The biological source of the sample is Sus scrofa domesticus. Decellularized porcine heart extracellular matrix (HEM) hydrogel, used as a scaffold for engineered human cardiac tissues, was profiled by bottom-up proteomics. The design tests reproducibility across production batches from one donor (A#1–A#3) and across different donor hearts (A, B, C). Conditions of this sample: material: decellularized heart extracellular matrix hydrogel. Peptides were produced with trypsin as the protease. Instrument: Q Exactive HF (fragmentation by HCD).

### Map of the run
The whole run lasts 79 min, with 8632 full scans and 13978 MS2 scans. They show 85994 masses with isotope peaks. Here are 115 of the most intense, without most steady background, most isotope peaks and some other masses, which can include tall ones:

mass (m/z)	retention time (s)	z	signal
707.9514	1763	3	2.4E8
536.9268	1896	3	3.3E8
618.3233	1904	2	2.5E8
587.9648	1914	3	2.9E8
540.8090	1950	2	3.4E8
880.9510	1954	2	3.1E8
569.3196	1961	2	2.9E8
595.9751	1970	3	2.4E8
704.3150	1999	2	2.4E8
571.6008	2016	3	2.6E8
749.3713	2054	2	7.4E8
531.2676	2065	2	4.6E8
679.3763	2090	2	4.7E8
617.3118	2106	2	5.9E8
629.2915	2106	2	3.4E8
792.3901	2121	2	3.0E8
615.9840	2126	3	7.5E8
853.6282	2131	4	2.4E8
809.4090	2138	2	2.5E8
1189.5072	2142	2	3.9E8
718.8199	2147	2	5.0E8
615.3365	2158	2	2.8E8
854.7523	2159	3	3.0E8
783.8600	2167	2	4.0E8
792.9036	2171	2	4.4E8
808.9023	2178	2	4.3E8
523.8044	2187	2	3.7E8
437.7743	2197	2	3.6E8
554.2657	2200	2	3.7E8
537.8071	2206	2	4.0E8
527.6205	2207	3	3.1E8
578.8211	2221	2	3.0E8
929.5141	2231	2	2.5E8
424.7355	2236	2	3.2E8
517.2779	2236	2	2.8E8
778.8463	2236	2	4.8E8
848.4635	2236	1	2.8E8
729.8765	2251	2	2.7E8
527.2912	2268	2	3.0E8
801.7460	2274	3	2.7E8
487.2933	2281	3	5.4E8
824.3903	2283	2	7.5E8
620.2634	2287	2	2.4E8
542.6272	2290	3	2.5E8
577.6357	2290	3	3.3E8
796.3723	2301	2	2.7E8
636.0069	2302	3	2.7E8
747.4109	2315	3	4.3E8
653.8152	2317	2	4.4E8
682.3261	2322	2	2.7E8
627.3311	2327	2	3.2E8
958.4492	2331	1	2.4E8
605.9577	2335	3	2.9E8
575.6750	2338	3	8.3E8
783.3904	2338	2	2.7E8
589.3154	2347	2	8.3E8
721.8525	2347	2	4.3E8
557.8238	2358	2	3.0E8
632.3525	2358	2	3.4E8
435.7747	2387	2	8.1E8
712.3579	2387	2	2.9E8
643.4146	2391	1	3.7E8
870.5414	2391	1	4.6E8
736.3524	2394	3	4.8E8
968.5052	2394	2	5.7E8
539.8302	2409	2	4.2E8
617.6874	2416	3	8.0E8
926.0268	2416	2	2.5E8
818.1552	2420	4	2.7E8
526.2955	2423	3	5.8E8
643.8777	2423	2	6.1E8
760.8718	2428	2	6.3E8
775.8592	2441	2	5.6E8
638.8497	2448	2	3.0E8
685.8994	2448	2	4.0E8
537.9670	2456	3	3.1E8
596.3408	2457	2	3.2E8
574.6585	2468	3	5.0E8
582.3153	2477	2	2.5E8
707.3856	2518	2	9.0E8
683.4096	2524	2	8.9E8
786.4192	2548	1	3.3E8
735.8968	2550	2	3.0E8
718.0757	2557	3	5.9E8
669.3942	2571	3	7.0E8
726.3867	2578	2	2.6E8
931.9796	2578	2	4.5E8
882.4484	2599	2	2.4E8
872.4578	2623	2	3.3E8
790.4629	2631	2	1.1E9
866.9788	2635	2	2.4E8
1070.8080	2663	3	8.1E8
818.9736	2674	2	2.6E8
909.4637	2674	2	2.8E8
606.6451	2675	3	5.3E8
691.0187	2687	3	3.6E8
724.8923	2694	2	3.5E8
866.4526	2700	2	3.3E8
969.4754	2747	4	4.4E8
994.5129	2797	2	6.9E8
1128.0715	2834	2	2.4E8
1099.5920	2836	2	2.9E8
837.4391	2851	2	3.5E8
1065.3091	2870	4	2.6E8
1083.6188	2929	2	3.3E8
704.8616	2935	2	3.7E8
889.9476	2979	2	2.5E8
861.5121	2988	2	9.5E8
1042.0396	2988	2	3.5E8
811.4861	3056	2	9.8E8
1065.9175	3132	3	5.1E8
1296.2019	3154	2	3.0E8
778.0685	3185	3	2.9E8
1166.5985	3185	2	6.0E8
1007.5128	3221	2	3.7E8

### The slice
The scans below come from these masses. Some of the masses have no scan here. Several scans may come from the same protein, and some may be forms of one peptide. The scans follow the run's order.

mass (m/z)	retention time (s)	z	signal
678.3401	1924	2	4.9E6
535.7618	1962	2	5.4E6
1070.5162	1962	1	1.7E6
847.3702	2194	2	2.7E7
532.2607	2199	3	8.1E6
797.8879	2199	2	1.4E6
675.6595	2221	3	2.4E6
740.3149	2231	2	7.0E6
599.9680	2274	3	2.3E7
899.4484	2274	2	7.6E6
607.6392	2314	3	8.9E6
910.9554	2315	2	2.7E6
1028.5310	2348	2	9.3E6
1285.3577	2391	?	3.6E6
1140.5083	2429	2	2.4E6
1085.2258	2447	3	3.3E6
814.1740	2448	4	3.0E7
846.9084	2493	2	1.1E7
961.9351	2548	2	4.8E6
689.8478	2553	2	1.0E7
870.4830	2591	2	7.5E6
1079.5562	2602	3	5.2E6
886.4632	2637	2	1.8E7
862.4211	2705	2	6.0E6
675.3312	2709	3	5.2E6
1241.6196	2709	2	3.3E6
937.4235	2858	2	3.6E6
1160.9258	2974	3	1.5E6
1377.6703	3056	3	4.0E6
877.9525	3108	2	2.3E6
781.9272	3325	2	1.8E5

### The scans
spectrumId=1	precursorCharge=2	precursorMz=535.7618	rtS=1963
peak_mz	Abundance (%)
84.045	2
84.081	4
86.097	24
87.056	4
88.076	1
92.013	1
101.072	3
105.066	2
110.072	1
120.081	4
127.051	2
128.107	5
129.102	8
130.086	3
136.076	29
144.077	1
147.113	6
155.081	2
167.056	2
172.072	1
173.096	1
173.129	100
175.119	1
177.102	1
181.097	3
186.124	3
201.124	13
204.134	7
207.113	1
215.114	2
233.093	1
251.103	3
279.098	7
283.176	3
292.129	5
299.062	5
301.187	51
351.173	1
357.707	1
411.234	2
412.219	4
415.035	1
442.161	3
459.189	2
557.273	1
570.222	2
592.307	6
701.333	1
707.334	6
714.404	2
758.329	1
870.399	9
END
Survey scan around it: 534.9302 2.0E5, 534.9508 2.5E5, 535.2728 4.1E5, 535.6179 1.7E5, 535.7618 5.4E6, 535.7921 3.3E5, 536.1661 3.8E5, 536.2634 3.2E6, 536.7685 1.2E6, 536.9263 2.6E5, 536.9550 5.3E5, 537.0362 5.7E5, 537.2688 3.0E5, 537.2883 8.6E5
Candidate: SIYDYQPGK (confidence 0.99)
From: Sorbin and SH3 domain-containing protein 1 isoform X1 (A0A481AWR3)
Fragment assignments:
mz,ion
147.11,y1
204.13,y2
301.19,y3
592.31,y5
707.33,y6
870.40,y7
201.12,b2
129.10,y1-H2O
130.09,y1-NH3
186.12,y2-H2O
283.18,y3-H2O
411.23,y4-H2O
412.22,y4-NH3
173.13,a2
155.08,int(PG)
251.10,int(YD-CO)
279.10,int(YD)
292.13,int(YQ)
442.16,int(YDY)
570.22,int(YDYQ)
84.05,imm Q-NH3
84.08,imm K-NH3
86.10,imm L/I
101.07,imm Q
136.08,imm Y

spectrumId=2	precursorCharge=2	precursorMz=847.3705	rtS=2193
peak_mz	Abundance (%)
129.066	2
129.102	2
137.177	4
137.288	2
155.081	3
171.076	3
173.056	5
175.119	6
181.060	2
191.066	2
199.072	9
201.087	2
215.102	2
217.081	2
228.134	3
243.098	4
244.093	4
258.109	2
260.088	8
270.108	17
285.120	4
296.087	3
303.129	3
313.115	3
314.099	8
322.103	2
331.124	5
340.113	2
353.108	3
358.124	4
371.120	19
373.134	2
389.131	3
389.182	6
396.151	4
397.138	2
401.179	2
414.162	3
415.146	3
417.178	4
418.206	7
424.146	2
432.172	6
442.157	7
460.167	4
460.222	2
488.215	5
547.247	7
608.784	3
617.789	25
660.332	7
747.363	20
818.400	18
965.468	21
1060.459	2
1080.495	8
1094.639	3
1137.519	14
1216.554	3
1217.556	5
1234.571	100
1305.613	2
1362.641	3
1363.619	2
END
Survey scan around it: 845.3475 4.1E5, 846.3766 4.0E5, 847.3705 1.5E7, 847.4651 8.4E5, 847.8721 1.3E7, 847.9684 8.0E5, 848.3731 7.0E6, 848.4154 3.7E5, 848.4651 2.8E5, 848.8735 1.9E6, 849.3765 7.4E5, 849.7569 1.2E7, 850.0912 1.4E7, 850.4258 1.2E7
Candidate: ESDGAPGDFASLENER (confidence 0.99)
From: Sorbin and SH3 domain-containing protein 1 isoform X1 (A0A481AWR3)
Fragment assignments:
mz,ion
175.12,y1
418.21,y3
547.25,y4
660.33,y5
747.36,y6
818.40,y7
965.47,y8
1080.50,y9
1137.52,y10
1234.57,y11
617.79,y11++
1305.61,y12
1362.64,y13
217.08,b2
389.13,b4
460.17,b5
401.18,y3-NH3
1216.55,y11-H2O
608.78,y11-H2O++
199.07,b2-H2O
314.10,b3-H2O
371.12,b4-H2O
442.16,b5-H2O
432.17,a5
129.07,int(GA)
155.08,int(PG)
173.06,int(DG)
244.09,int(EN)
260.09,int(SDG)
270.11,int(PGD)
331.12,int(SDGA)
373.13,int(ENE)
417.18,int(PGDF)
488.22,int(PGDFA)

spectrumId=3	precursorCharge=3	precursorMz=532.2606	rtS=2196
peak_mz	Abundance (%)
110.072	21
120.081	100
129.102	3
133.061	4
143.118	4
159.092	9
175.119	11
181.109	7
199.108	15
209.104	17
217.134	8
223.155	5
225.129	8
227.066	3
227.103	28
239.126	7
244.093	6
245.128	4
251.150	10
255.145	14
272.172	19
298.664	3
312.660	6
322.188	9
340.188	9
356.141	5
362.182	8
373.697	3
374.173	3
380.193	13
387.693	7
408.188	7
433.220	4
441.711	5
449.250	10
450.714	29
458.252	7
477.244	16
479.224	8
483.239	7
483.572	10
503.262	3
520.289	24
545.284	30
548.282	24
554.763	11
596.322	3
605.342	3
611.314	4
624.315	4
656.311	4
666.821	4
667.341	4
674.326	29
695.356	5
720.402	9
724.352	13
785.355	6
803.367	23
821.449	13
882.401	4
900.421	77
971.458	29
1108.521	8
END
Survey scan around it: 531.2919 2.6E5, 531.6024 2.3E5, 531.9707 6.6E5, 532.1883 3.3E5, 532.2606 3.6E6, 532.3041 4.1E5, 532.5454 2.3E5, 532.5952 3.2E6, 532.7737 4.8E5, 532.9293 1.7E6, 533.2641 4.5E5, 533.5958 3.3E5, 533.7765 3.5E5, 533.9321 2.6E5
Candidate: FPELHAPEESWPR (confidence 0.99)
From: Sorbin and SH3 domain-containing protein 1 isoform X1 (A0A481AWR3)
Fragment assignments:
mz,ion
175.12,y1
272.17,y2
458.25,y3
545.28,y4
674.33,y5
803.37,y6
900.42,y7
450.71,y7++
971.46,y8
1108.52,y9
554.76,y9++
724.35,y12++
483.24,y12+++
245.13,b2
374.17,b3
624.32,b5
312.66,b5++
695.36,b6
255.15,y2-NH3
656.31,y5-H2O
785.36,y6-H2O
441.71,y7-H2O++
666.82,y11-H2O++
217.13,a2
596.32,a5
181.11,int(HA-CO)
199.11,int(PE-CO)
209.10,int(HA)
223.16,int(LH-CO)
227.10,int(PE)
251.15,int(LH)
322.19,int(LHA)
340.19,int(PEL)
362.18,int(ELH-H2O)
380.19,int(ELH)
477.24,int(PELH)
548.28,int(PELHA)
110.07,imm H
120.08,imm F
159.09,imm W
483.57,y12+++ 13C

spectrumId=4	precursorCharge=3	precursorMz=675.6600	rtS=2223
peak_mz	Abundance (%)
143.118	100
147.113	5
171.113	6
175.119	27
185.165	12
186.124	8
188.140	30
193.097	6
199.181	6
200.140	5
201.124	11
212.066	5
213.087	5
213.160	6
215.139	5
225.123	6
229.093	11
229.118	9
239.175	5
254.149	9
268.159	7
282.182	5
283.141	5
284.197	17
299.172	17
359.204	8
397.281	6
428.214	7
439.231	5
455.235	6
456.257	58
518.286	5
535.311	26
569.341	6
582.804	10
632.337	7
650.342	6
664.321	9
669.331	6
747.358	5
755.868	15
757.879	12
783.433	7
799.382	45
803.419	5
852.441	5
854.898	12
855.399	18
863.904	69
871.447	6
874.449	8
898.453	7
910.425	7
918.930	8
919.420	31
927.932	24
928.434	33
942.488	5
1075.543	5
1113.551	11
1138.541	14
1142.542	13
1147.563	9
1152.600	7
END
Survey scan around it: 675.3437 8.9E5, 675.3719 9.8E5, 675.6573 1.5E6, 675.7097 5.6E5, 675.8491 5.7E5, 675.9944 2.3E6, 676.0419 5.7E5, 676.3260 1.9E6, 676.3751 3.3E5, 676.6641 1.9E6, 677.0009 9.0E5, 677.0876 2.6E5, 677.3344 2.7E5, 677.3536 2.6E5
Candidate: [+57.0215]-LQESC[+57.0215]SVC[+57.0215]LAGLDGFRR (confidence 0.85)
From: EMILIN-1 (A0A4X1TNP4)
Fragment assignments:
mz,ion
175.12,y1
535.31,y4
268.16,y4++
650.34,y5
582.80,y10++
632.34,y11++
755.87,y13++
799.38,y14++
863.90,y15++
927.93,y16++
171.11,b1
299.17,b2
428.21,b3
518.29,y4-NH3
803.42,y7-NH3
874.45,y8-NH3
1147.56,y10-NH3
747.36,y13-NH3++
854.90,y15-H2O++
855.40,y15-NH3++
918.93,y16-H2O++
919.42,y16-NH3++
143.12,a1
201.12,int(LD-CO)
229.12,int(LD)
928.43,y16++ 13C

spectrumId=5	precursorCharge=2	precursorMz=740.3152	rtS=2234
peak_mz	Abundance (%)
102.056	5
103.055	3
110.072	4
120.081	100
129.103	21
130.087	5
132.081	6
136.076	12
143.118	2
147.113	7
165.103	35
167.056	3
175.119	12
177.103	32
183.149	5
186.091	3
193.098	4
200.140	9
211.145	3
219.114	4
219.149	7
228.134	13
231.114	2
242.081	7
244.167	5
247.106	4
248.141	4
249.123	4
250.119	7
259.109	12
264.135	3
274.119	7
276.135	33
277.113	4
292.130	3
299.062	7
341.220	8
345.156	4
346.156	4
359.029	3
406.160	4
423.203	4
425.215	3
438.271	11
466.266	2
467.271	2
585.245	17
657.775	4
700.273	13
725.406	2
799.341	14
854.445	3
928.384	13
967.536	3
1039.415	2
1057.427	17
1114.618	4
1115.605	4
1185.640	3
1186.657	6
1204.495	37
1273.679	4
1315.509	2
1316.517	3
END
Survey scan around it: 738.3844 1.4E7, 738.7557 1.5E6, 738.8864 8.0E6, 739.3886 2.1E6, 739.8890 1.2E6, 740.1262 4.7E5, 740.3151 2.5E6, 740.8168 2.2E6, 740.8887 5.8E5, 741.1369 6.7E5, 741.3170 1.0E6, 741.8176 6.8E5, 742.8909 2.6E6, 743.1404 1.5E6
Candidate: FQFEEVDC[+57.0215]SYR (confidence 0.99)
From: Ig-like domain-containing protein (A0A8D1FYE2)
Fragment assignments:
mz,ion
175.12,y1
425.22,y3
585.25,y4
700.27,y5
799.34,y6
928.38,y7
1057.43,y8
1204.50,y9
276.14,b2
423.20,b3
1039.42,y8-H2O
657.78,y10-H2O++
259.11,b2-NH3
248.14,a2
406.16,int(FEE)
102.06,imm E
120.08,imm F
136.08,imm Y

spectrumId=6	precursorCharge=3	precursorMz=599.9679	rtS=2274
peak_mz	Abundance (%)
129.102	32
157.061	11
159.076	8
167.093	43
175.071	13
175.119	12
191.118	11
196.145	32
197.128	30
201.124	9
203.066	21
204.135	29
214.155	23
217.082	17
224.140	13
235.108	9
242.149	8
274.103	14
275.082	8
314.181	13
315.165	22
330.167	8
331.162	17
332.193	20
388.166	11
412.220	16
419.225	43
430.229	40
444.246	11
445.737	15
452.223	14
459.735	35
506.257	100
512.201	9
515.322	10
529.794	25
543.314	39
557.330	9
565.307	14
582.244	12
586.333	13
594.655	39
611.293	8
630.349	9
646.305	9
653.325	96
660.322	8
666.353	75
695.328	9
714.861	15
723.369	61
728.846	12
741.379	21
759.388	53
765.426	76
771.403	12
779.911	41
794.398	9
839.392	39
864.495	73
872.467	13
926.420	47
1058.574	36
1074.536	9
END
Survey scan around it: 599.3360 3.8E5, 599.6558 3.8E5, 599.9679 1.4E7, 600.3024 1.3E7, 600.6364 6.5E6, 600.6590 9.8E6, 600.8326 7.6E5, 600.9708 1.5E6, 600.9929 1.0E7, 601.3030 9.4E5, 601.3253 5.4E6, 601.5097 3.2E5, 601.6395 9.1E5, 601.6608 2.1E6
Candidate: SDKVISELSDAFSSQGK (confidence 0.99)
From: Sorbin and SH3 domain-containing protein 1 isoform X1 (A0A481AWR3)
Fragment assignments:
mz,ion
204.14,y2
332.19,y3
419.23,y4
506.26,y5
653.33,y6
839.39,y8
926.42,y9
203.07,b2
331.16,b3
430.23,b4
543.31,b5
630.35,b6
759.39,b7
872.47,b8
1074.54,b10
129.10,y1-H2O
314.18,y3-H2O
315.17,y3-NH3
412.22,b4-H2O
741.38,b7-H2O
175.07,a2
515.32,a5
201.12,int(IS)
217.08,int(SE)
235.11,int(FS)
274.10,int(SDA)
330.17,int(ISE)

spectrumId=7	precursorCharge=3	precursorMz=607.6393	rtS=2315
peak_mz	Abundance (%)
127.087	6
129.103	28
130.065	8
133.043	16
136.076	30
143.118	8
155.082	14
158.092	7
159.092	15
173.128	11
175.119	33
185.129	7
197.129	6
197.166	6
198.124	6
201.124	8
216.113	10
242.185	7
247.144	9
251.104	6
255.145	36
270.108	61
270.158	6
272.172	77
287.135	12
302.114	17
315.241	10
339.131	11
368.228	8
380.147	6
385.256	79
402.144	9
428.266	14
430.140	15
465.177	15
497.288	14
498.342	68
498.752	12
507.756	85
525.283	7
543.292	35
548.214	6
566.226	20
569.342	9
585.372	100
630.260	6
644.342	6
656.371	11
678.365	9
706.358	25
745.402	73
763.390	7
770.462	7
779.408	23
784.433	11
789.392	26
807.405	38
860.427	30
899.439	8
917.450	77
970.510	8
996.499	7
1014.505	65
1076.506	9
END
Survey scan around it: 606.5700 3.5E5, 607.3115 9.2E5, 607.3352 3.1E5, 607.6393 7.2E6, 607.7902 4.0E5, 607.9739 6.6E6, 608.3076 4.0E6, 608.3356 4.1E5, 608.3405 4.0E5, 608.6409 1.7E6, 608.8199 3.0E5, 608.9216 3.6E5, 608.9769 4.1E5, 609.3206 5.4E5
Candidate: KIWDYTPGDC[+57.0215]SILPR (confidence 0.99)
From: Sorbin and SH3 domain-containing protein 1 isoform X1 (A0A481AWR3)
Fragment assignments:
mz,ion
175.12,y1
272.17,y2
385.26,y3
498.34,y4
585.37,y5
745.40,y6
860.43,y7
917.45,y8
1014.51,y9
507.76,y9++
242.19,b2
428.27,b3
543.29,b4
706.36,b5
807.41,b6
1076.51,b9
158.09,y1-NH3
255.15,y2-NH3
368.23,y3-NH3
899.44,y8-H2O
996.50,y9-H2O
498.75,y9-H2O++
525.28,b4-H2O
789.39,b6-H2O
678.37,a5
779.41,a6
127.09,int(PG-CO)
155.08,int(PG)
173.13,int(SI-CO)
201.12,int(SI)
270.11,int(PGD)
302.11,int(WD)
380.15,int(DYT)
430.14,int(PGDC[+57.0215])
465.18,int(WDY)
566.23,int(WDYT)
630.26,int(PGDC[+57.0215]SI)
133.04,imm C(cam)
136.08,imm Y
159.09,imm W

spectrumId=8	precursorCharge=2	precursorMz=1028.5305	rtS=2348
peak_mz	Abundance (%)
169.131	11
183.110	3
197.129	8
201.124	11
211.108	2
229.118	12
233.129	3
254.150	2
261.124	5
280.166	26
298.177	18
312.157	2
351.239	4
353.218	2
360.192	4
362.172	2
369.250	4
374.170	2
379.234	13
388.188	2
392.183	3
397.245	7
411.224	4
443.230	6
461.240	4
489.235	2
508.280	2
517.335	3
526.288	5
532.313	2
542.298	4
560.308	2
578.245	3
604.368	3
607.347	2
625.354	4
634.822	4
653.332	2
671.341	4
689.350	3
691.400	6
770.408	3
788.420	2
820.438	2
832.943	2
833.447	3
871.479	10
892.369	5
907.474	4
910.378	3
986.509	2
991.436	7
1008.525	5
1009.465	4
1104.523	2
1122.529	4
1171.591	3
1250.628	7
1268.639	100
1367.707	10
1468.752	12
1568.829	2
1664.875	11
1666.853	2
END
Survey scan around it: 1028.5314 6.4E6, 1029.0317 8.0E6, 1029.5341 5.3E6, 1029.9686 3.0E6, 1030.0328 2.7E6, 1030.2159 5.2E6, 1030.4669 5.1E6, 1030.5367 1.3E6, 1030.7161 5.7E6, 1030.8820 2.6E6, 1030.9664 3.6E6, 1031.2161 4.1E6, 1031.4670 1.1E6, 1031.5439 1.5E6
Candidate: EVYPVTVPYTSESSGTVLK (confidence 0.99)
From: Ig-like domain-containing protein (A0A8D1FYE2)
Fragment assignments:
mz,ion
517.34,y5
604.37,y6
691.40,y7
820.44,y8
907.47,y9
1008.53,y10
1171.59,y11
1268.64,y12
634.82,y12++
1367.71,y13
1468.75,y14
1664.88,y16
832.94,y16++
229.12,b2
392.18,b3
489.24,b4
689.35,b6
788.42,b7
1250.63,y12-H2O
211.11,b2-H2O
374.17,b3-H2O
671.34,b6-H2O
770.41,b7-H2O
201.12,a2
461.24,a4
197.13,int(PV)
233.13,int(YP-CO)
261.12,int(YP)
280.17,int(PVT-H2O)
298.18,int(PVT)
360.19,int(VYP)
362.17,int(PYT)
397.25,int(PVTV)
578.25,int(PYTSE)
833.45,y16++ 13C

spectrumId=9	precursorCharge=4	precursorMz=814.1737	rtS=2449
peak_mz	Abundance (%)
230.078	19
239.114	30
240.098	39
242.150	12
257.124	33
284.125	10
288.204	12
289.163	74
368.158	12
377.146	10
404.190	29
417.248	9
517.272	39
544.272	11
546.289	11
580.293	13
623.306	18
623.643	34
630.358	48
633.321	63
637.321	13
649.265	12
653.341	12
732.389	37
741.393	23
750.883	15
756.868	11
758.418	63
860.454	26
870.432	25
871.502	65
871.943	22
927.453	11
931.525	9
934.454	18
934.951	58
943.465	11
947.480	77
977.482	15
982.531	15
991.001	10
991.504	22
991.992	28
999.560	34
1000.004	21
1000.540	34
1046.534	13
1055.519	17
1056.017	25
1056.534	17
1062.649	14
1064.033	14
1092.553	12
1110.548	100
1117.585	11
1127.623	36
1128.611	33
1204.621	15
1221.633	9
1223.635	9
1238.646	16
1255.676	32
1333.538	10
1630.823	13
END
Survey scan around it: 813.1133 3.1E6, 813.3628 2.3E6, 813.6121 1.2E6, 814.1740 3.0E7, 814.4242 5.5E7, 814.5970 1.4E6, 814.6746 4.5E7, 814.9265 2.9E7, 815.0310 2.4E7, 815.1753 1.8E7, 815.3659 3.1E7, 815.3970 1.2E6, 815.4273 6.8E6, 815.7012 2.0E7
Candidate: QQPADAAARPGVHETLNEIQQQLQLLDNR (confidence 0.90)
From: EMILIN-1 (A0A4X1TNP4)
Fragment assignments:
mz,ion
289.16,y2
404.19,y3
517.27,y4
630.36,y5
758.42,y6
871.50,y7
999.56,y8
1127.62,y9
1255.68,y10
257.12,b2
943.47,b18++
1000.00,b19++
1064.03,b20++
741.39,y6-NH3
982.53,y8-NH3
1238.65,y10-NH3
239.11,b2-H2O
240.10,b2-NH3
756.87,b15-NH3++
870.43,b17-NH3++
934.45,b18-H2O++
934.95,b18-NH3++
991.00,b19-H2O++
1055.52,b20-NH3++
230.08,int(DN)
242.15,int(IQ)
284.13,int(PAD)
368.16,int(HET)
991.50,b19-H2O++ 13C
1056.02,b20-NH3++ 13C

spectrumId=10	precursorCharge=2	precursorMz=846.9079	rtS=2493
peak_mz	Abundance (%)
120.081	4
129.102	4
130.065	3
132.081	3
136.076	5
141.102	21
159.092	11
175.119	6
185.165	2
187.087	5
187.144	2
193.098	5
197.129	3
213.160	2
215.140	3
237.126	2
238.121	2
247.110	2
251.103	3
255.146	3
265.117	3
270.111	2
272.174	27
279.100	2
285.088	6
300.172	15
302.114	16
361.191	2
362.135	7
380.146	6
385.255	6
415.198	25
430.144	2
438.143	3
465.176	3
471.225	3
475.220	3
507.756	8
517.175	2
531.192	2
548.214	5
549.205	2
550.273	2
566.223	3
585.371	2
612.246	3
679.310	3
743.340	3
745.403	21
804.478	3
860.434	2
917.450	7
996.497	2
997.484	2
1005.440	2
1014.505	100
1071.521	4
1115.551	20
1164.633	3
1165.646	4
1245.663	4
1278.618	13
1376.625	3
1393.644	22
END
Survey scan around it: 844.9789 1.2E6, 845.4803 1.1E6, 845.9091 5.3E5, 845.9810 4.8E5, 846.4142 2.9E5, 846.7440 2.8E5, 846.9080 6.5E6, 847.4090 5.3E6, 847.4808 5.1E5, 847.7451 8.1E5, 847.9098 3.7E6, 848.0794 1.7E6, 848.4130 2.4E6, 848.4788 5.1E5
Against scan 7, this peptide measures about 128.09 Da lighter. Shared peaks include that scan's y2, y3, y5, y6, y7, y8, y9 and y9++. Shifted by that mass: scan 7's b3 to 300.17 (b2 here), b4 to 415.20 (b3 here), b6 to 679.31 (b5 here).
Candidate: IWDYTPGDC[+57.0215]SILPR (confidence 0.99)
From: Sorbin and SH3 domain-containing protein 1 isoform X1 (A0A481AWR3)
Fragment assignments:
mz,ion
175.12,y1
272.17,y2
385.26,y3
585.37,y5
745.40,y6
860.43,y7
917.45,y8
1014.51,y9
507.76,y9++
1115.55,y10
1278.62,y11
1393.64,y12
300.17,b2
415.20,b3
679.31,b5
255.15,y2-NH3
996.50,y9-H2O
997.48,y9-NH3
1376.63,y12-NH3
237.13,int(YT-CO)
247.11,int(YT-H2O)
251.10,int(DY-CO)
265.12,int(YT)
270.11,int(PGD)
279.10,int(DY)
302.11,int(WD)
362.14,int(DYT-H2O)
380.15,int(DYT)
465.18,int(WDY)
517.18,int(PGDC[+57.0215]S)
566.22,int(WDYT)
136.08,imm Y
159.09,imm W

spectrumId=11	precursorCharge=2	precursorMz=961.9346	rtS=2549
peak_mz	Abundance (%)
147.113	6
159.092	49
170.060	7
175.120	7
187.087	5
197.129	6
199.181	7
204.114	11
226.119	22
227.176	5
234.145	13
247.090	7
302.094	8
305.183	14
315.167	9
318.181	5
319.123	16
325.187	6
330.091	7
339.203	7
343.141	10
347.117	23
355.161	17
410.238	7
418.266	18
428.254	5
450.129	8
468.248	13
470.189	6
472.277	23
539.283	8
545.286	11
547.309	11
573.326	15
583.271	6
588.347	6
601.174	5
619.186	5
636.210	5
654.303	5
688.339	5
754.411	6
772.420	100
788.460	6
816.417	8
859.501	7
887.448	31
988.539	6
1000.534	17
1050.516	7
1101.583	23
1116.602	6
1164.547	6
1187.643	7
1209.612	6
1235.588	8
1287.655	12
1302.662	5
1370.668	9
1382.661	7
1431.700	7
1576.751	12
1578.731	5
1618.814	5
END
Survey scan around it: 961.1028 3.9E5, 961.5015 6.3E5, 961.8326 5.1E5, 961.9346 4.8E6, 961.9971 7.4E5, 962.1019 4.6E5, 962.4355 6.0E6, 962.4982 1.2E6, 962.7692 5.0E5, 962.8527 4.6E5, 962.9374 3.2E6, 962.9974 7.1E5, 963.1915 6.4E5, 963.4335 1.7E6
Candidate: WC[+57.0215]SSDWTLDPQELASK (confidence 0.99)
From: Kynurenine--oxoglutarate transaminase 3 (KYAT3, A0A8D1N135)
Fragment assignments:
mz,ion
147.11,y1
234.15,y2
305.18,y3
418.27,y4
547.31,y5
772.42,y7
887.45,y8
1000.53,y9
1101.58,y10
1287.66,y11
1576.75,y14
347.12,b2
636.21,b5
754.41,y7-H2O
319.12,a2
226.12,int(PQ)
355.16,int(PQE)
450.13,int(C[+57.0215]SSD)
468.25,int(PQEL)
470.19,int(DPQE)
539.28,int(PQELA)
159.09,imm W
Likely interfering peptide: LLSNLFANYAGADTPVEK (2+, m/z 962.00): b2 227.18, b4 428.25, y4 472.28, y5 573.33, y8 816.42, y10 1050.52, y11 1164.55, y12 1235.59, y13 1382.66

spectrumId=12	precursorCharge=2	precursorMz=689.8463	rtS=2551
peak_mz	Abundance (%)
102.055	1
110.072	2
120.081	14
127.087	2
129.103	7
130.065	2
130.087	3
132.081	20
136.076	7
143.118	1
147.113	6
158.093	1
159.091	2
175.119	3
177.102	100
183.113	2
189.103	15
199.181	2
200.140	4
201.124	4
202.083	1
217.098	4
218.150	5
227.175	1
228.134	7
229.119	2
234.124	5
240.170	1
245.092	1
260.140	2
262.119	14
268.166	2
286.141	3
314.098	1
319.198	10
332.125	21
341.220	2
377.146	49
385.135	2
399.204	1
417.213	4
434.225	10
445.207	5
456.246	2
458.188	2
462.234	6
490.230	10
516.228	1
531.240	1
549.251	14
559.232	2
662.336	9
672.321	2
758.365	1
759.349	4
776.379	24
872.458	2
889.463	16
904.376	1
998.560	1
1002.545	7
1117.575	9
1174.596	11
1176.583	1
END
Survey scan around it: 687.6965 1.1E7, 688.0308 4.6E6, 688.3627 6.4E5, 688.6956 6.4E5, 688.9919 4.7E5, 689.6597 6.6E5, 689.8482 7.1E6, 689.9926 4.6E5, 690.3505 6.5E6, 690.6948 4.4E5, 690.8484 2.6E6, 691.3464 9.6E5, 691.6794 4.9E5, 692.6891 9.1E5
Candidate: [+57.0215]-FGDLLNIDDTAK (confidence 0.90)
From: Sorbin and SH3 domain-containing protein 1 isoform X1 (A0A481AWR3)
Fragment assignments:
mz,ion
147.11,y1
218.15,y2
319.20,y3
434.23,y4
549.25,y5
662.34,y6
776.38,y7
889.46,y8
1002.55,y9
1117.58,y10
1174.60,y11
262.12,b2
377.15,b3
490.23,b4
129.10,y1-H2O
130.09,y1-NH3
200.14,y2-H2O
201.12,y2-NH3
531.24,y5-H2O
758.37,y7-H2O
759.35,y7-NH3
177.10,a1
234.12,a2
462.23,a4
199.18,int(LL-CO)
227.18,int(LL)
228.13,int(LN)
229.12,int(DL)
286.14,int(GDL)
341.22,int(LLN)
456.25,int(DLLN)
458.19,int(NIDD)
120.08,imm F

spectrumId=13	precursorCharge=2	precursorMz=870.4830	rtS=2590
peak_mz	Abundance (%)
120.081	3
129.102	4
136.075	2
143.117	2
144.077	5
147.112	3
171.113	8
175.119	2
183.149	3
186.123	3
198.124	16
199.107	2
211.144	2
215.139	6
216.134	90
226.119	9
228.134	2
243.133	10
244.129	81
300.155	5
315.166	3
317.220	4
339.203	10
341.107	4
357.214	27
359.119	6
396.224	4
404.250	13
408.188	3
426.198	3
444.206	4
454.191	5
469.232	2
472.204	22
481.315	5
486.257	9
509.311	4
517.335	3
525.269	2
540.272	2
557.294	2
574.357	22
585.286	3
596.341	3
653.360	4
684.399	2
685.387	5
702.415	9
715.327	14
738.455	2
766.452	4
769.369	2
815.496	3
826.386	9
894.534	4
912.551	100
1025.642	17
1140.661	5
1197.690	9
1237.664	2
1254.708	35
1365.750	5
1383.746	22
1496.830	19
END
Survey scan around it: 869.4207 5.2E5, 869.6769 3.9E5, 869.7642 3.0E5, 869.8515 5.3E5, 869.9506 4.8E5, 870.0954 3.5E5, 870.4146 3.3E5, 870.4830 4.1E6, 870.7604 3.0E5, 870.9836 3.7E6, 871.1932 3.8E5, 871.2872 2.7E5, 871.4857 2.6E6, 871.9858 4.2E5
Candidate: [+57.0215]-SVLEGGDIPLQGLSGLK (confidence 0.65)
From: Sorbin and SH3 domain-containing protein 1 isoform X1 (A0A481AWR3), if the peptide is right
Fragment assignments:
mz,ion
147.11,y1
317.22,y3
404.25,y4
517.34,y5
574.36,y6
702.42,y7
815.50,y8
912.55,y9
1025.64,y10
1140.66,y11
1197.69,y12
1254.71,y13
1383.75,y14
1496.83,y15
244.13,b2
357.21,b3
486.26,b4
715.33,b7
129.10,y1-H2O
684.40,y7-H2O
685.39,y7-NH3
894.53,y9-H2O
1365.75,y14-H2O
226.12,b2-H2O
339.20,b3-H2O
525.27,b5-H2O
216.13,a2
143.12,int(GL-CO)
171.11,int(GL)
183.15,int(IP-CO)
211.14,int(IP)
215.14,int(LE-CO)
243.13,int(LE)
300.16,int(LEG)
315.17,int(GLSG)
359.12,int(EGGD)
396.22,int(PLQG)
509.31,int(PLQGL)
596.34,int(PLQGLS)

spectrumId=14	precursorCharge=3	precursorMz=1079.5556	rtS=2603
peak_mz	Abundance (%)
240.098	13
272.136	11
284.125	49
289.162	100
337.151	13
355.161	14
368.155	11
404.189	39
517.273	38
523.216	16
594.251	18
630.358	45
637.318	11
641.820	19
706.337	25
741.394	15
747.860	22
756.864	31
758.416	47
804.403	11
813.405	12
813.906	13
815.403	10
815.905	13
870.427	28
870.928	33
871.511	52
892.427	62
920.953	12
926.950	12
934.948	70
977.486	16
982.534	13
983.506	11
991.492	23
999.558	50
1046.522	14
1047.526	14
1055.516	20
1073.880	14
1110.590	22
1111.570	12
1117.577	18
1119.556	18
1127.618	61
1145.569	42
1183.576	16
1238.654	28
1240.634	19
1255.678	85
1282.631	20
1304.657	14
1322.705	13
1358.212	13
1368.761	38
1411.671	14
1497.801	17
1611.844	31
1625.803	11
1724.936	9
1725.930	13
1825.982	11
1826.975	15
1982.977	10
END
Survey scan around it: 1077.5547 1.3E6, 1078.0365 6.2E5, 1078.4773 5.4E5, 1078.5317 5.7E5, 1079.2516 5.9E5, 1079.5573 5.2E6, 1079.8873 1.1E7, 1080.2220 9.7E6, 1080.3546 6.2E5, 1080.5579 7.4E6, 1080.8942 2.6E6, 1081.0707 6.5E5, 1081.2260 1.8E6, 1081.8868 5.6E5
Against scan 9, the neutral mass is about 17.02 Da lighter. The peaks in common include that scan's y2, y3, y4, y5, y6, y8, y9 and y10. Moved by the same mass, divided by the ion's charge: scan 9's b2 to 240.10, b18++ to 934.95, b19++ to 991.49, b20++ to 1055.52.
Candidate: [-17.0265]-QQPADAAARPGVHETLNEIQQQLQLLDNR (confidence 0.99)
From: EMILIN-1 (A0A4X1TNP4)
Fragment assignments:
mz,ion
289.16,y2
404.19,y3
517.27,y4
630.36,y5
758.42,y6
999.56,y8
1127.62,y9
1255.68,y10
1368.76,y11
1497.80,y12
1611.84,y13
1724.94,y14
1825.98,y15
240.10,b2
337.15,b3
523.22,b5
594.25,b6
892.43,b9
1145.57,b12
1282.63,b13
641.82,b13++
1411.67,b14
706.34,b14++
756.86,b15++
1625.80,b16
813.41,b16++
870.43,b17++
934.95,b18++
991.49,b19++
1055.52,b20++
1119.56,b21++
1183.58,b22++
272.14,y2-NH3
741.39,y6-NH3
982.53,y8-NH3
1110.59,y9-NH3
1238.65,y10-NH3
747.86,b15-H2O++
804.40,b16-H2O++
1117.58,a12
1073.88,precursor-NH3+++
284.13,int(PAD)
355.16,int(PADA)
368.16,int(HET)
813.91,b16++ 13C
870.93,b17++ 13C
1725.93,y14 13C
1826.98,y15 13C

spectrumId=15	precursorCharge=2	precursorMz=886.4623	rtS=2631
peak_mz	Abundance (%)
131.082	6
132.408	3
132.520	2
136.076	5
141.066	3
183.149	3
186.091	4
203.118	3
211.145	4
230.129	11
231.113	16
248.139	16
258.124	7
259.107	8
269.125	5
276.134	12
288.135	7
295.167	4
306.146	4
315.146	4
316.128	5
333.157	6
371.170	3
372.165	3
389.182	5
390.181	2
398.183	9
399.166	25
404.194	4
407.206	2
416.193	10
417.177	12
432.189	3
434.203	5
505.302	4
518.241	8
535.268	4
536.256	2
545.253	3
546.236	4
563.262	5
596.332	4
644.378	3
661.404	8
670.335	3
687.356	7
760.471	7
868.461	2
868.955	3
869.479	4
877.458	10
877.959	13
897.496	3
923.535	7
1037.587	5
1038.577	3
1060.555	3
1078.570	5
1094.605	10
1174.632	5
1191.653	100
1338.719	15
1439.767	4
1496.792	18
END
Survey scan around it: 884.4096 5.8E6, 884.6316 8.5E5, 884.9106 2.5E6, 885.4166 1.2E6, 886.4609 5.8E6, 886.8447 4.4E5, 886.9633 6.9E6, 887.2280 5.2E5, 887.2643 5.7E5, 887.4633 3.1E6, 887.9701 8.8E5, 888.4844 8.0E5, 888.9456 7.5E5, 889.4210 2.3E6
Candidate: QFGTFPGNYVRPLYL (confidence 0.99)
From: Sorbin and SH3 domain-containing protein 1 isoform X1 (A0A481AWR3)
Fragment assignments:
mz,ion
295.17,y2
505.30,y4
661.40,y5
760.47,y6
923.54,y7
1037.59,y8
1094.61,y9
1191.65,y10
596.33,y10++
1338.72,y11
1439.77,y12
1496.79,y13
276.13,b2
333.16,b3
434.20,b4
644.38,y5-NH3
1174.63,y10-NH3
258.12,b2-H2O
259.11,b2-NH3
315.15,b3-H2O
316.13,b3-NH3
416.19,b4-H2O
417.18,b4-NH3
563.26,b5-H2O
248.14,a2
877.46,precursor-H2O++
877.96,precursor-NH3++
183.15,int(PL-CO)
211.15,int(PL)
269.13,int(PGN)
288.14,int(FGT-H2O)
306.15,int(FGT)
432.19,int(PGNY)
687.36,int(PGNYVR)
136.08,imm Y

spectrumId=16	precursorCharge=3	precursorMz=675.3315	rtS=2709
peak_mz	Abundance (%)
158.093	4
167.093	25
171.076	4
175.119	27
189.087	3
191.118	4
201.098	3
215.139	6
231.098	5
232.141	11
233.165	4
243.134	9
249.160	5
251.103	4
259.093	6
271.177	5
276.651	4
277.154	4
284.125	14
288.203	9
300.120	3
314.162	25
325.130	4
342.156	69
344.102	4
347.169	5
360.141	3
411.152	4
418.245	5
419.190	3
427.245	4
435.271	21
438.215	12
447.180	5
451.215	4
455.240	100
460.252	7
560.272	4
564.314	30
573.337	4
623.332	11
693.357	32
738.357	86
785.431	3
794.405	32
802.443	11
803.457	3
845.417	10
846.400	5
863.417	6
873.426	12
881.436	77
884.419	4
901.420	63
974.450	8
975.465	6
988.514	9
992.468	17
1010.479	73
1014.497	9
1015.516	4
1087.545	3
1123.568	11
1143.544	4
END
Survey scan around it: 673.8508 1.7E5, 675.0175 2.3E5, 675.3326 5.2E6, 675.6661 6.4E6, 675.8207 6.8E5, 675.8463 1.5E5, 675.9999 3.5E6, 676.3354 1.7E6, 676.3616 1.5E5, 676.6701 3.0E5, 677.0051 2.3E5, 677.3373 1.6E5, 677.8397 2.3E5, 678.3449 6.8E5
Candidate: [+57.0215]-HFIPADYLESTEEFIR (confidence 0.55); alternatively H[+57.0215]FIPADYLESTEEFIR (confidence 0.20)
From: Sorbin and SH3 domain-containing protein 1 isoform X1 (A0A481AWR3), if the peptide is right
Fragment assignments under the best match:
mz,ion
175.12,y1
288.20,y2
435.27,y3
564.31,y4
693.36,y5
794.41,y6
881.44,y7
1010.48,y8
1123.57,y9
342.16,b2
455.24,b3
276.65,b4++
623.33,b5
738.36,b6
901.42,b7
451.22,b7++
1014.50,b8
1143.54,b9
158.09,y1-NH3
271.18,y2-NH3
418.25,y3-NH3
992.47,y8-H2O
167.09,a1
314.16,a2
427.25,a3
873.43,a7
171.08,int(ST-H2O)
189.09,int(ST)
215.14,int(LE-CO)
231.10,int(TE)
243.13,int(LE)
249.16,int(YL-CO)
259.09,int(EE)
277.15,int(YL)
284.13,int(PAD)
360.14,int(TEE)
560.27,int(PADYL)

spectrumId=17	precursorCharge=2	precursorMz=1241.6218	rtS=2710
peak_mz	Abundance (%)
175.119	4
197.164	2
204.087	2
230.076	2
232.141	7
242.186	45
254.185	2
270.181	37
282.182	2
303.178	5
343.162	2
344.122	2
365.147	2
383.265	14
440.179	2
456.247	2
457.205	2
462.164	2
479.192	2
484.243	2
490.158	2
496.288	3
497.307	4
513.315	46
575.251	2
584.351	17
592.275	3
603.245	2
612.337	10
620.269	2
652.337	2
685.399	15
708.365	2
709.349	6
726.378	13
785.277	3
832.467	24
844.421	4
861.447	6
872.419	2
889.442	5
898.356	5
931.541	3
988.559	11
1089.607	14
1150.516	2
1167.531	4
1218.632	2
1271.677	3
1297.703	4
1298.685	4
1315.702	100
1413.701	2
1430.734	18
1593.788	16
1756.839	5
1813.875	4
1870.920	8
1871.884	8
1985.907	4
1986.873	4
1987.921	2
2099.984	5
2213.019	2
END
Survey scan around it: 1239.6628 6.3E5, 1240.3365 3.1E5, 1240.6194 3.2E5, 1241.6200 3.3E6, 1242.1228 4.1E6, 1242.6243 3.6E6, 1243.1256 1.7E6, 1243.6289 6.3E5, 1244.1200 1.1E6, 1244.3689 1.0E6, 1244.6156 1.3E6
Candidate: [+57.0215]-VLLNDGGYYDPETGVFTAPLAGR (confidence 0.60)
From: EMILIN-1 (A0A4X1TNP4), if the peptide is right
Fragment assignments:
mz,ion
175.12,y1
232.14,y2
303.18,y3
513.32,y5
584.35,y6
685.40,y7
832.47,y8
931.54,y9
988.56,y10
1089.61,y11
1315.70,y13
1430.73,y14
1593.79,y15
1813.88,y17
2099.98,y20
270.18,b2
383.27,b3
497.31,b4
612.34,b5
726.38,b7
889.44,b8
1167.53,b10
496.29,y5-NH3
1298.69,y13-NH3
1413.70,y14-NH3
652.34,b6-NH3
708.37,b7-H2O
709.35,b7-NH3
872.42,b8-NH3
1150.52,b10-NH3
242.19,a2
861.45,a8
230.08,int(ND)
282.18,int(APL)
343.16,int(LND)
344.12,int(NDGG)
456.25,int(LLND)
484.24,int(PETGV)

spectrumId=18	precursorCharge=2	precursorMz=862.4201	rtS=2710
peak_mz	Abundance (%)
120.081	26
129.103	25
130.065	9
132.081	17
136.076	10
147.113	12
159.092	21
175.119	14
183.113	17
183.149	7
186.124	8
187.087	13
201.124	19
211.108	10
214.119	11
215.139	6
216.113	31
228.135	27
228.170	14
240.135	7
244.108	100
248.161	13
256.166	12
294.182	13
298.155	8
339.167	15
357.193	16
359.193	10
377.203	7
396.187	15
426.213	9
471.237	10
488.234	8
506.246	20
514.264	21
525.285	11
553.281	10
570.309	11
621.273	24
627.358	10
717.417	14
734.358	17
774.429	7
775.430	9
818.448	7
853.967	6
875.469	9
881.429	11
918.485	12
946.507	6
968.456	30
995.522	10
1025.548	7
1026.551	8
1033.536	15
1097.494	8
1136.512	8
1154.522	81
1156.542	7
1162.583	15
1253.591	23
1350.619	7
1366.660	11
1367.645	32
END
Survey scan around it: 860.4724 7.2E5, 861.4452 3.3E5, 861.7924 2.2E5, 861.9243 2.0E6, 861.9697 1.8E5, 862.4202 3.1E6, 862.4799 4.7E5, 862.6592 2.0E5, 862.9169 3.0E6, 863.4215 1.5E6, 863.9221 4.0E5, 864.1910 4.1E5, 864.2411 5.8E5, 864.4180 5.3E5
Candidate: GWLNVGESFLDEETK (confidence 0.90)
From: Ig-like domain-containing protein (A0A8D1FYE2)
Fragment assignments:
mz,ion
147.11,y1
248.16,y2
377.20,y3
506.25,y4
621.27,y5
734.36,y6
881.43,y7
968.46,y8
1097.49,y9
1154.52,y10
1253.59,y11
1367.65,y12
244.11,b2
357.19,b3
471.24,b4
570.31,b5
129.10,y1-H2O
359.19,y3-H2O
488.23,y4-H2O
1136.51,y10-H2O
1350.62,y12-NH3
553.28,b5-NH3
216.11,a2
186.12,int(NV-CO)
214.12,int(NV)
228.14,int(LN)
120.08,imm F
159.09,imm W

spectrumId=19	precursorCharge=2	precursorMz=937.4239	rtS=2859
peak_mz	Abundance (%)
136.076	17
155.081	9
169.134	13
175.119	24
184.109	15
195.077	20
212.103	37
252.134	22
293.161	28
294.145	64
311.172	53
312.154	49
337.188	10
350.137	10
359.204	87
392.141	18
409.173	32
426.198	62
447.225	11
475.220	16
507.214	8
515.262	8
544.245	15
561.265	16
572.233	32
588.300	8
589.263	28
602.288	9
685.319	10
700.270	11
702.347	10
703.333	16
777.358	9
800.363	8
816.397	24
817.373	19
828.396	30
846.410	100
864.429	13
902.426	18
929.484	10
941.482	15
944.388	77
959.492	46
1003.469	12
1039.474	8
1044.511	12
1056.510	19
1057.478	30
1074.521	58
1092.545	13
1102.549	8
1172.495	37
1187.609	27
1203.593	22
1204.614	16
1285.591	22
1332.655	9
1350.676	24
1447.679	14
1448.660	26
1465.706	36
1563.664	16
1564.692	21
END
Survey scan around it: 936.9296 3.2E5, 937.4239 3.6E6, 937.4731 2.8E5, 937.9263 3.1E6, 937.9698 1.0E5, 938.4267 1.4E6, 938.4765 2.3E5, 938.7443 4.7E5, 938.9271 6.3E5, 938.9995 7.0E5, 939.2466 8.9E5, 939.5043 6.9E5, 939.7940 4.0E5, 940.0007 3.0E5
Candidate: NPVDYIDLPFSSS[+79.9663]PSR (confidence 0.90); alternatively NPVDYIDLPFSS[+79.9663]SPSR (confidence 0.10)
From: Sorbin and SH3 domain-containing protein 1 isoform X1 (A0A481AWR3)
Fragment assignments under the best match:
mz,ion
175.12,y1
359.20,y3
700.27,y6
944.39,y8
1057.48,y9
1172.50,y10
1285.59,y11
1448.66,y12
1563.66,y13
212.10,b2
311.17,b3
426.20,b4
589.26,b5
702.35,b6
817.37,b7
515.26,y5-H3PO4
602.29,y6-H3PO4
846.41,y8-H3PO4
959.49,y9-H3PO4
1074.52,y10-H3PO4
1187.61,y11-H3PO4
1350.68,y12-H3PO4
1465.71,y13-H3PO4
195.08,b2-NH3
293.16,b3-H2O
294.15,b3-NH3
409.17,b4-NH3
572.23,b5-NH3
685.32,b6-NH3
184.11,a2
561.27,a5
312.15,int(PVD)
475.22,int(PVDY)
588.30,int(PVDYI)
703.33,int(PVDYID)
136.08,imm Y

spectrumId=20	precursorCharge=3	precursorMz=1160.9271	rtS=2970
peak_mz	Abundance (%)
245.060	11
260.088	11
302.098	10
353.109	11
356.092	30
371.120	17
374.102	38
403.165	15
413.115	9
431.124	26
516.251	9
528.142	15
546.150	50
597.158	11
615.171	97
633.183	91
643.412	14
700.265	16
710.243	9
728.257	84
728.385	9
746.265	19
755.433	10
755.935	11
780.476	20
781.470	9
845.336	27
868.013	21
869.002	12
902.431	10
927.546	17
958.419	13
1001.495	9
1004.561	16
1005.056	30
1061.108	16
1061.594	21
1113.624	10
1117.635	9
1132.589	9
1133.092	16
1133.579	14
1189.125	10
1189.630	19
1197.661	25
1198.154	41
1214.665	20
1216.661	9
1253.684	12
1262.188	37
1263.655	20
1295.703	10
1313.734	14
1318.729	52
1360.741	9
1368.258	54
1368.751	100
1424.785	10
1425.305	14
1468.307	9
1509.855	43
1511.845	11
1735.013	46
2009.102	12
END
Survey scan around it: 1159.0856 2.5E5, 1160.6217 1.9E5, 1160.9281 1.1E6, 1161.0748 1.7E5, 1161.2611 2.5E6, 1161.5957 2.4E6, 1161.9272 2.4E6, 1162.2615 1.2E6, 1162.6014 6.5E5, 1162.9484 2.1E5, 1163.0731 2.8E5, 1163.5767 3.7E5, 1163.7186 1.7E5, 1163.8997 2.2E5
Candidate: C[+39.9949]TEGDSIVLEC[+57.0215]LLSGEPKPVVTWFHNGVLLK (confidence 0.75)
From: Ig-like domain-containing protein (A0A8D1FYE2), if the peptide is right
Fragment assignments:
mz,ion
643.41,y6
780.48,y7
927.55,y8
1113.62,y9
1214.67,y10
1313.73,y11
1509.86,y13
755.43,y13++
1735.01,y15
868.01,y15++
1004.56,y18++
1061.11,y19++
1117.64,y20++
1197.66,y21++
1262.19,y22++
1318.73,y23++
1368.26,y24++
1424.79,y25++
1468.31,y26++
245.06,b2
374.10,b3
431.12,b4
546.15,b5
633.18,b6
746.27,b7
845.34,b8
958.42,b9
1295.70,y11-H2O
1189.13,y21-NH3++
1253.68,y22-NH3++
356.09,b3-H2O
413.12,b4-H2O
528.14,b5-H2O
615.17,b6-H2O
728.26,b7-H2O
260.09,int(GDS)
302.10,int(EGD)
403.17,int(LEC[+57.0215])
516.25,int(LEC[+57.0215]L)
755.94,y13++ 13C
1005.06,y18++ 13C
1189.63,y21-NH3++ 13C
1198.15,y21++ 13C
1368.75,y24++ 13C

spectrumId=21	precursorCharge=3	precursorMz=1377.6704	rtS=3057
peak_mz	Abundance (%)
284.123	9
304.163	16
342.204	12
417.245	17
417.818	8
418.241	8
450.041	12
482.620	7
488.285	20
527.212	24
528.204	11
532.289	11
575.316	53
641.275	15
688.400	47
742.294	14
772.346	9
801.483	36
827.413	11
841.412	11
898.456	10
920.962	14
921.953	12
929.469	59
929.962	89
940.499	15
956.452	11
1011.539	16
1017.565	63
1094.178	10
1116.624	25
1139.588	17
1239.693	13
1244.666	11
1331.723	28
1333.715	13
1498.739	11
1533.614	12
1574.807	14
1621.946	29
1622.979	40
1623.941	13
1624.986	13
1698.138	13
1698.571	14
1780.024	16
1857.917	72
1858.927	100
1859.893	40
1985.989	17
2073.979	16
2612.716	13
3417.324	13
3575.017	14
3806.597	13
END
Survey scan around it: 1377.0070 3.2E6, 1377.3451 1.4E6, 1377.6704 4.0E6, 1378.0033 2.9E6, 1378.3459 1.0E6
Candidate: LDLLEEQVAGAVQAC[+57.0215]GQLC[+57.0215]SGAPGEQDSQVSEILSALER as its M+3 isotope (confidence 0.80)
From: EMILIN-1 (A0A4X1TNP4), if the peptide is right
Fragment assignments:
mz,ion
304.16,y2
417.25,y3
488.29,y4
575.32,y5
688.40,y6
801.48,y7
1017.57,y9
1116.62,y10
1331.72,y12
1574.81,y14
1857.92,y17
929.47,y17++
1985.99,y19
342.20,b3
940.50,b8
1011.54,b9
1139.59,b11
920.96,y17-NH3++
284.12,int(PGE)
527.21,int(PGEQD)
1858.93,y17 13C

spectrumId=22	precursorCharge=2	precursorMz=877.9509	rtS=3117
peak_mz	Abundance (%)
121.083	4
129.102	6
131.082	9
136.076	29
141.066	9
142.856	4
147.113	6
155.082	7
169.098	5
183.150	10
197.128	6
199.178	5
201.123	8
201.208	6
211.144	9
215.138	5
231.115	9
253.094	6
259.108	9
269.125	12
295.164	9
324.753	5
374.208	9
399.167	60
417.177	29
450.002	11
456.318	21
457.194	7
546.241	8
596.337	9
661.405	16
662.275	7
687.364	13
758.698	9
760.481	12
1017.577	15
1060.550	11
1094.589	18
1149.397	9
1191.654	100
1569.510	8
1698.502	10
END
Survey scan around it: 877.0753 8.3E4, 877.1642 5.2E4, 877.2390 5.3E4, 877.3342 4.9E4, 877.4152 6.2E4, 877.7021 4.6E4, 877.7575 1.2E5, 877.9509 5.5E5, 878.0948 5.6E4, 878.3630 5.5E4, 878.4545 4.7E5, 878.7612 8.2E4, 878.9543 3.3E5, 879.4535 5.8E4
Compared with scan 15, the neutral mass is about 17.02 Da lighter. Shared peaks include scan 15's y2, y5, y6, y9, y10 and y10++. Moved by the same mass: scan 15's b2 to 259.11, b4 to 417.18.
Candidate: [-17.0265]-QFGTFPGNYVRPLYL (confidence 0.99)
From: Sorbin and SH3 domain-containing protein 1 isoform X1 (A0A481AWR3)
Fragment assignments:
mz,ion
295.16,y2
661.41,y5
760.48,y6
1094.59,y9
1191.65,y10
596.34,y10++
259.11,b2
417.18,b4
399.17,b4-H2O
546.24,b5-H2O
231.12,a2
155.08,int(PG)
183.15,int(PL-CO)
211.14,int(PL)
269.13,int(PGN)
374.21,int(PLY)
687.36,int(PGNYVR)
136.08,imm Y

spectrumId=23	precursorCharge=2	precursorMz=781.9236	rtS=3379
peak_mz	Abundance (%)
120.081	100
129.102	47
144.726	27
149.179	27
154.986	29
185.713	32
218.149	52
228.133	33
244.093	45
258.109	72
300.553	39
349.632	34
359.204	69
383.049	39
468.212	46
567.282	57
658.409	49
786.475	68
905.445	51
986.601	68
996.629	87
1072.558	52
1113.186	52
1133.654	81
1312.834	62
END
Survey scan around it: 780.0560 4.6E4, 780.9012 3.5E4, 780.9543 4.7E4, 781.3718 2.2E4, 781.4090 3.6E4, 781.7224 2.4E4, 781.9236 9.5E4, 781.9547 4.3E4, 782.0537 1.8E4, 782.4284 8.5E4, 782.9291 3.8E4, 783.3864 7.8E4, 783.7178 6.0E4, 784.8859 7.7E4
Candidate: AGEATFTVQLDVLAK (confidence 0.90)
From: Myotilin (MYOT, A0A8D1LJR6)
Fragment assignments:
mz,ion
218.15,y2
658.41,y6
786.48,y7
986.60,y9
1133.65,y10
258.11,b3
905.45,b9
129.10,y1-H2O
228.13,int(VQ)
120.08,imm F

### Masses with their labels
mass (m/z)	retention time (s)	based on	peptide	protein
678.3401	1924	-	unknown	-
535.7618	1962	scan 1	SIYDYQPGK	Sorbin and SH3 domain-containing protein 1 isoform X1 (A0A481AWR3)
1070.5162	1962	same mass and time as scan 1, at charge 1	SIYDYQPGK	Sorbin and SH3 domain-containing protein 1 isoform X1 (A0A481AWR3)
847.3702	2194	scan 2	ESDGAPGDFASLENER	Sorbin and SH3 domain-containing protein 1 isoform X1 (A0A481AWR3)
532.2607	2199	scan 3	FPELHAPEESWPR	Sorbin and SH3 domain-containing protein 1 isoform X1 (A0A481AWR3)
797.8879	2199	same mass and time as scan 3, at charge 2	FPELHAPEESWPR	Sorbin and SH3 domain-containing protein 1 isoform X1 (A0A481AWR3)
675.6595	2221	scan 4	[+57.0215]-LQESC[+57.0215]SVC[+57.0215]LAGLDGFRR	EMILIN-1 (A0A4X1TNP4)
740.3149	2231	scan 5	FQFEEVDC[+57.0215]SYR	Ig-like domain-containing protein (A0A8D1FYE2)
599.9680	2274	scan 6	SDKVISELSDAFSSQGK	Sorbin and SH3 domain-containing protein 1 isoform X1 (A0A481AWR3)
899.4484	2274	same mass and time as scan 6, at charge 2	SDKVISELSDAFSSQGK	Sorbin and SH3 domain-containing protein 1 isoform X1 (A0A481AWR3)
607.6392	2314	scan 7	KIWDYTPGDC[+57.0215]SILPR	Sorbin and SH3 domain-containing protein 1 isoform X1 (A0A481AWR3)
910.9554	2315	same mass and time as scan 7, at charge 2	KIWDYTPGDC[+57.0215]SILPR	Sorbin and SH3 domain-containing protein 1 isoform X1 (A0A481AWR3)
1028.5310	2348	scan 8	EVYPVTVPYTSESSGTVLK	Ig-like domain-containing protein (A0A8D1FYE2)
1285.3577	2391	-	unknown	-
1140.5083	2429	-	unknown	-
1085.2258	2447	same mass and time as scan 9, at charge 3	QQPADAAARPGVHETLNEIQQQLQLLDNR	EMILIN-1 (A0A4X1TNP4)
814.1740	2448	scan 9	QQPADAAARPGVHETLNEIQQQLQLLDNR	EMILIN-1 (A0A4X1TNP4)
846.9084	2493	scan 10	IWDYTPGDC[+57.0215]SILPR	Sorbin and SH3 domain-containing protein 1 isoform X1 (A0A481AWR3)
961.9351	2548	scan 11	WC[+57.0215]SSDWTLDPQELASK	KYAT3
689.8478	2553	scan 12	[+57.0215]-FGDLLNIDDTAK	Sorbin and SH3 domain-containing protein 1 isoform X1 (A0A481AWR3)
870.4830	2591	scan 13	[+57.0215]-SVLEGGDIPLQGLSGLK (uncertain)	Sorbin and SH3 domain-containing protein 1 isoform X1 (A0A481AWR3), if the peptide is right
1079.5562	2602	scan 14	[-17.0265]-QQPADAAARPGVHETLNEIQQQLQLLDNR	EMILIN-1 (A0A4X1TNP4)
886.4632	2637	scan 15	QFGTFPGNYVRPLYL	Sorbin and SH3 domain-containing protein 1 isoform X1 (A0A481AWR3)
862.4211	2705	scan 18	GWLNVGESFLDEETK	Ig-like domain-containing protein (A0A8D1FYE2)
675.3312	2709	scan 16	[+57.0215]-HFIPADYLESTEEFIR (uncertain)	Sorbin and SH3 domain-containing protein 1 isoform X1 (A0A481AWR3), if the peptide is right
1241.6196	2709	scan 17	[+57.0215]-VLLNDGGYYDPETGVFTAPLAGR (uncertain)	EMILIN-1 (A0A4X1TNP4), if the peptide is right
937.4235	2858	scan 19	NPVDYIDLPFSSS[+79.9663]PSR (site uncertain)	Sorbin and SH3 domain-containing protein 1 isoform X1 (A0A481AWR3)
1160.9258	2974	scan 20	C[+39.9949]TEGDSIVLEC[+57.0215]LLSGEPKPVVTWFHNGVLLK (uncertain)	Ig-like domain-containing protein (A0A8D1FYE2), if the peptide is right
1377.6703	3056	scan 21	LDLLEEQVAGAVQAC[+57.0215]GQLC[+57.0215]SGAPGEQDSQVSEILSALER as its M+3 isotope (uncertain)	EMILIN-1 (A0A4X1TNP4), if the peptide is right
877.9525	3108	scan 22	[-17.0265]-QFGTFPGNYVRPLYL	Sorbin and SH3 domain-containing protein 1 isoform X1 (A0A481AWR3)
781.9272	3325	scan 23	AGEATFTVQLDVLAK	MYOT

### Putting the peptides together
- Scans 1, 2, 3, 6, 7, 10, 12, 15, 19 and 22: 9 peptides of Sorbin and SH3 domain-containing protein 1 isoform X1 (A0A481AWR3). These scans cover residues 491-499, 540-554, 621-636, 734-745, 890-905, 1057-1073, 1119-1131 and 1295-1309 of its 1309 residues. Scans 13 and 16 may belong here too.
- Scans 4, 9 and 14: 2 peptides of EMILIN-1 (A0A4X1TNP4). These scans cover residues 224-252 and 291-307 of its 1000 residues. Scans 17 and 21 may belong here too.
- Scans 5, 8 and 18: 3 peptides of Ig-like domain-containing protein (A0A8D1FYE2). These scans cover residues 3666-3680, 3853-3871 and 4188-4198 of its 5582 residues. Scan 20 may belong here too.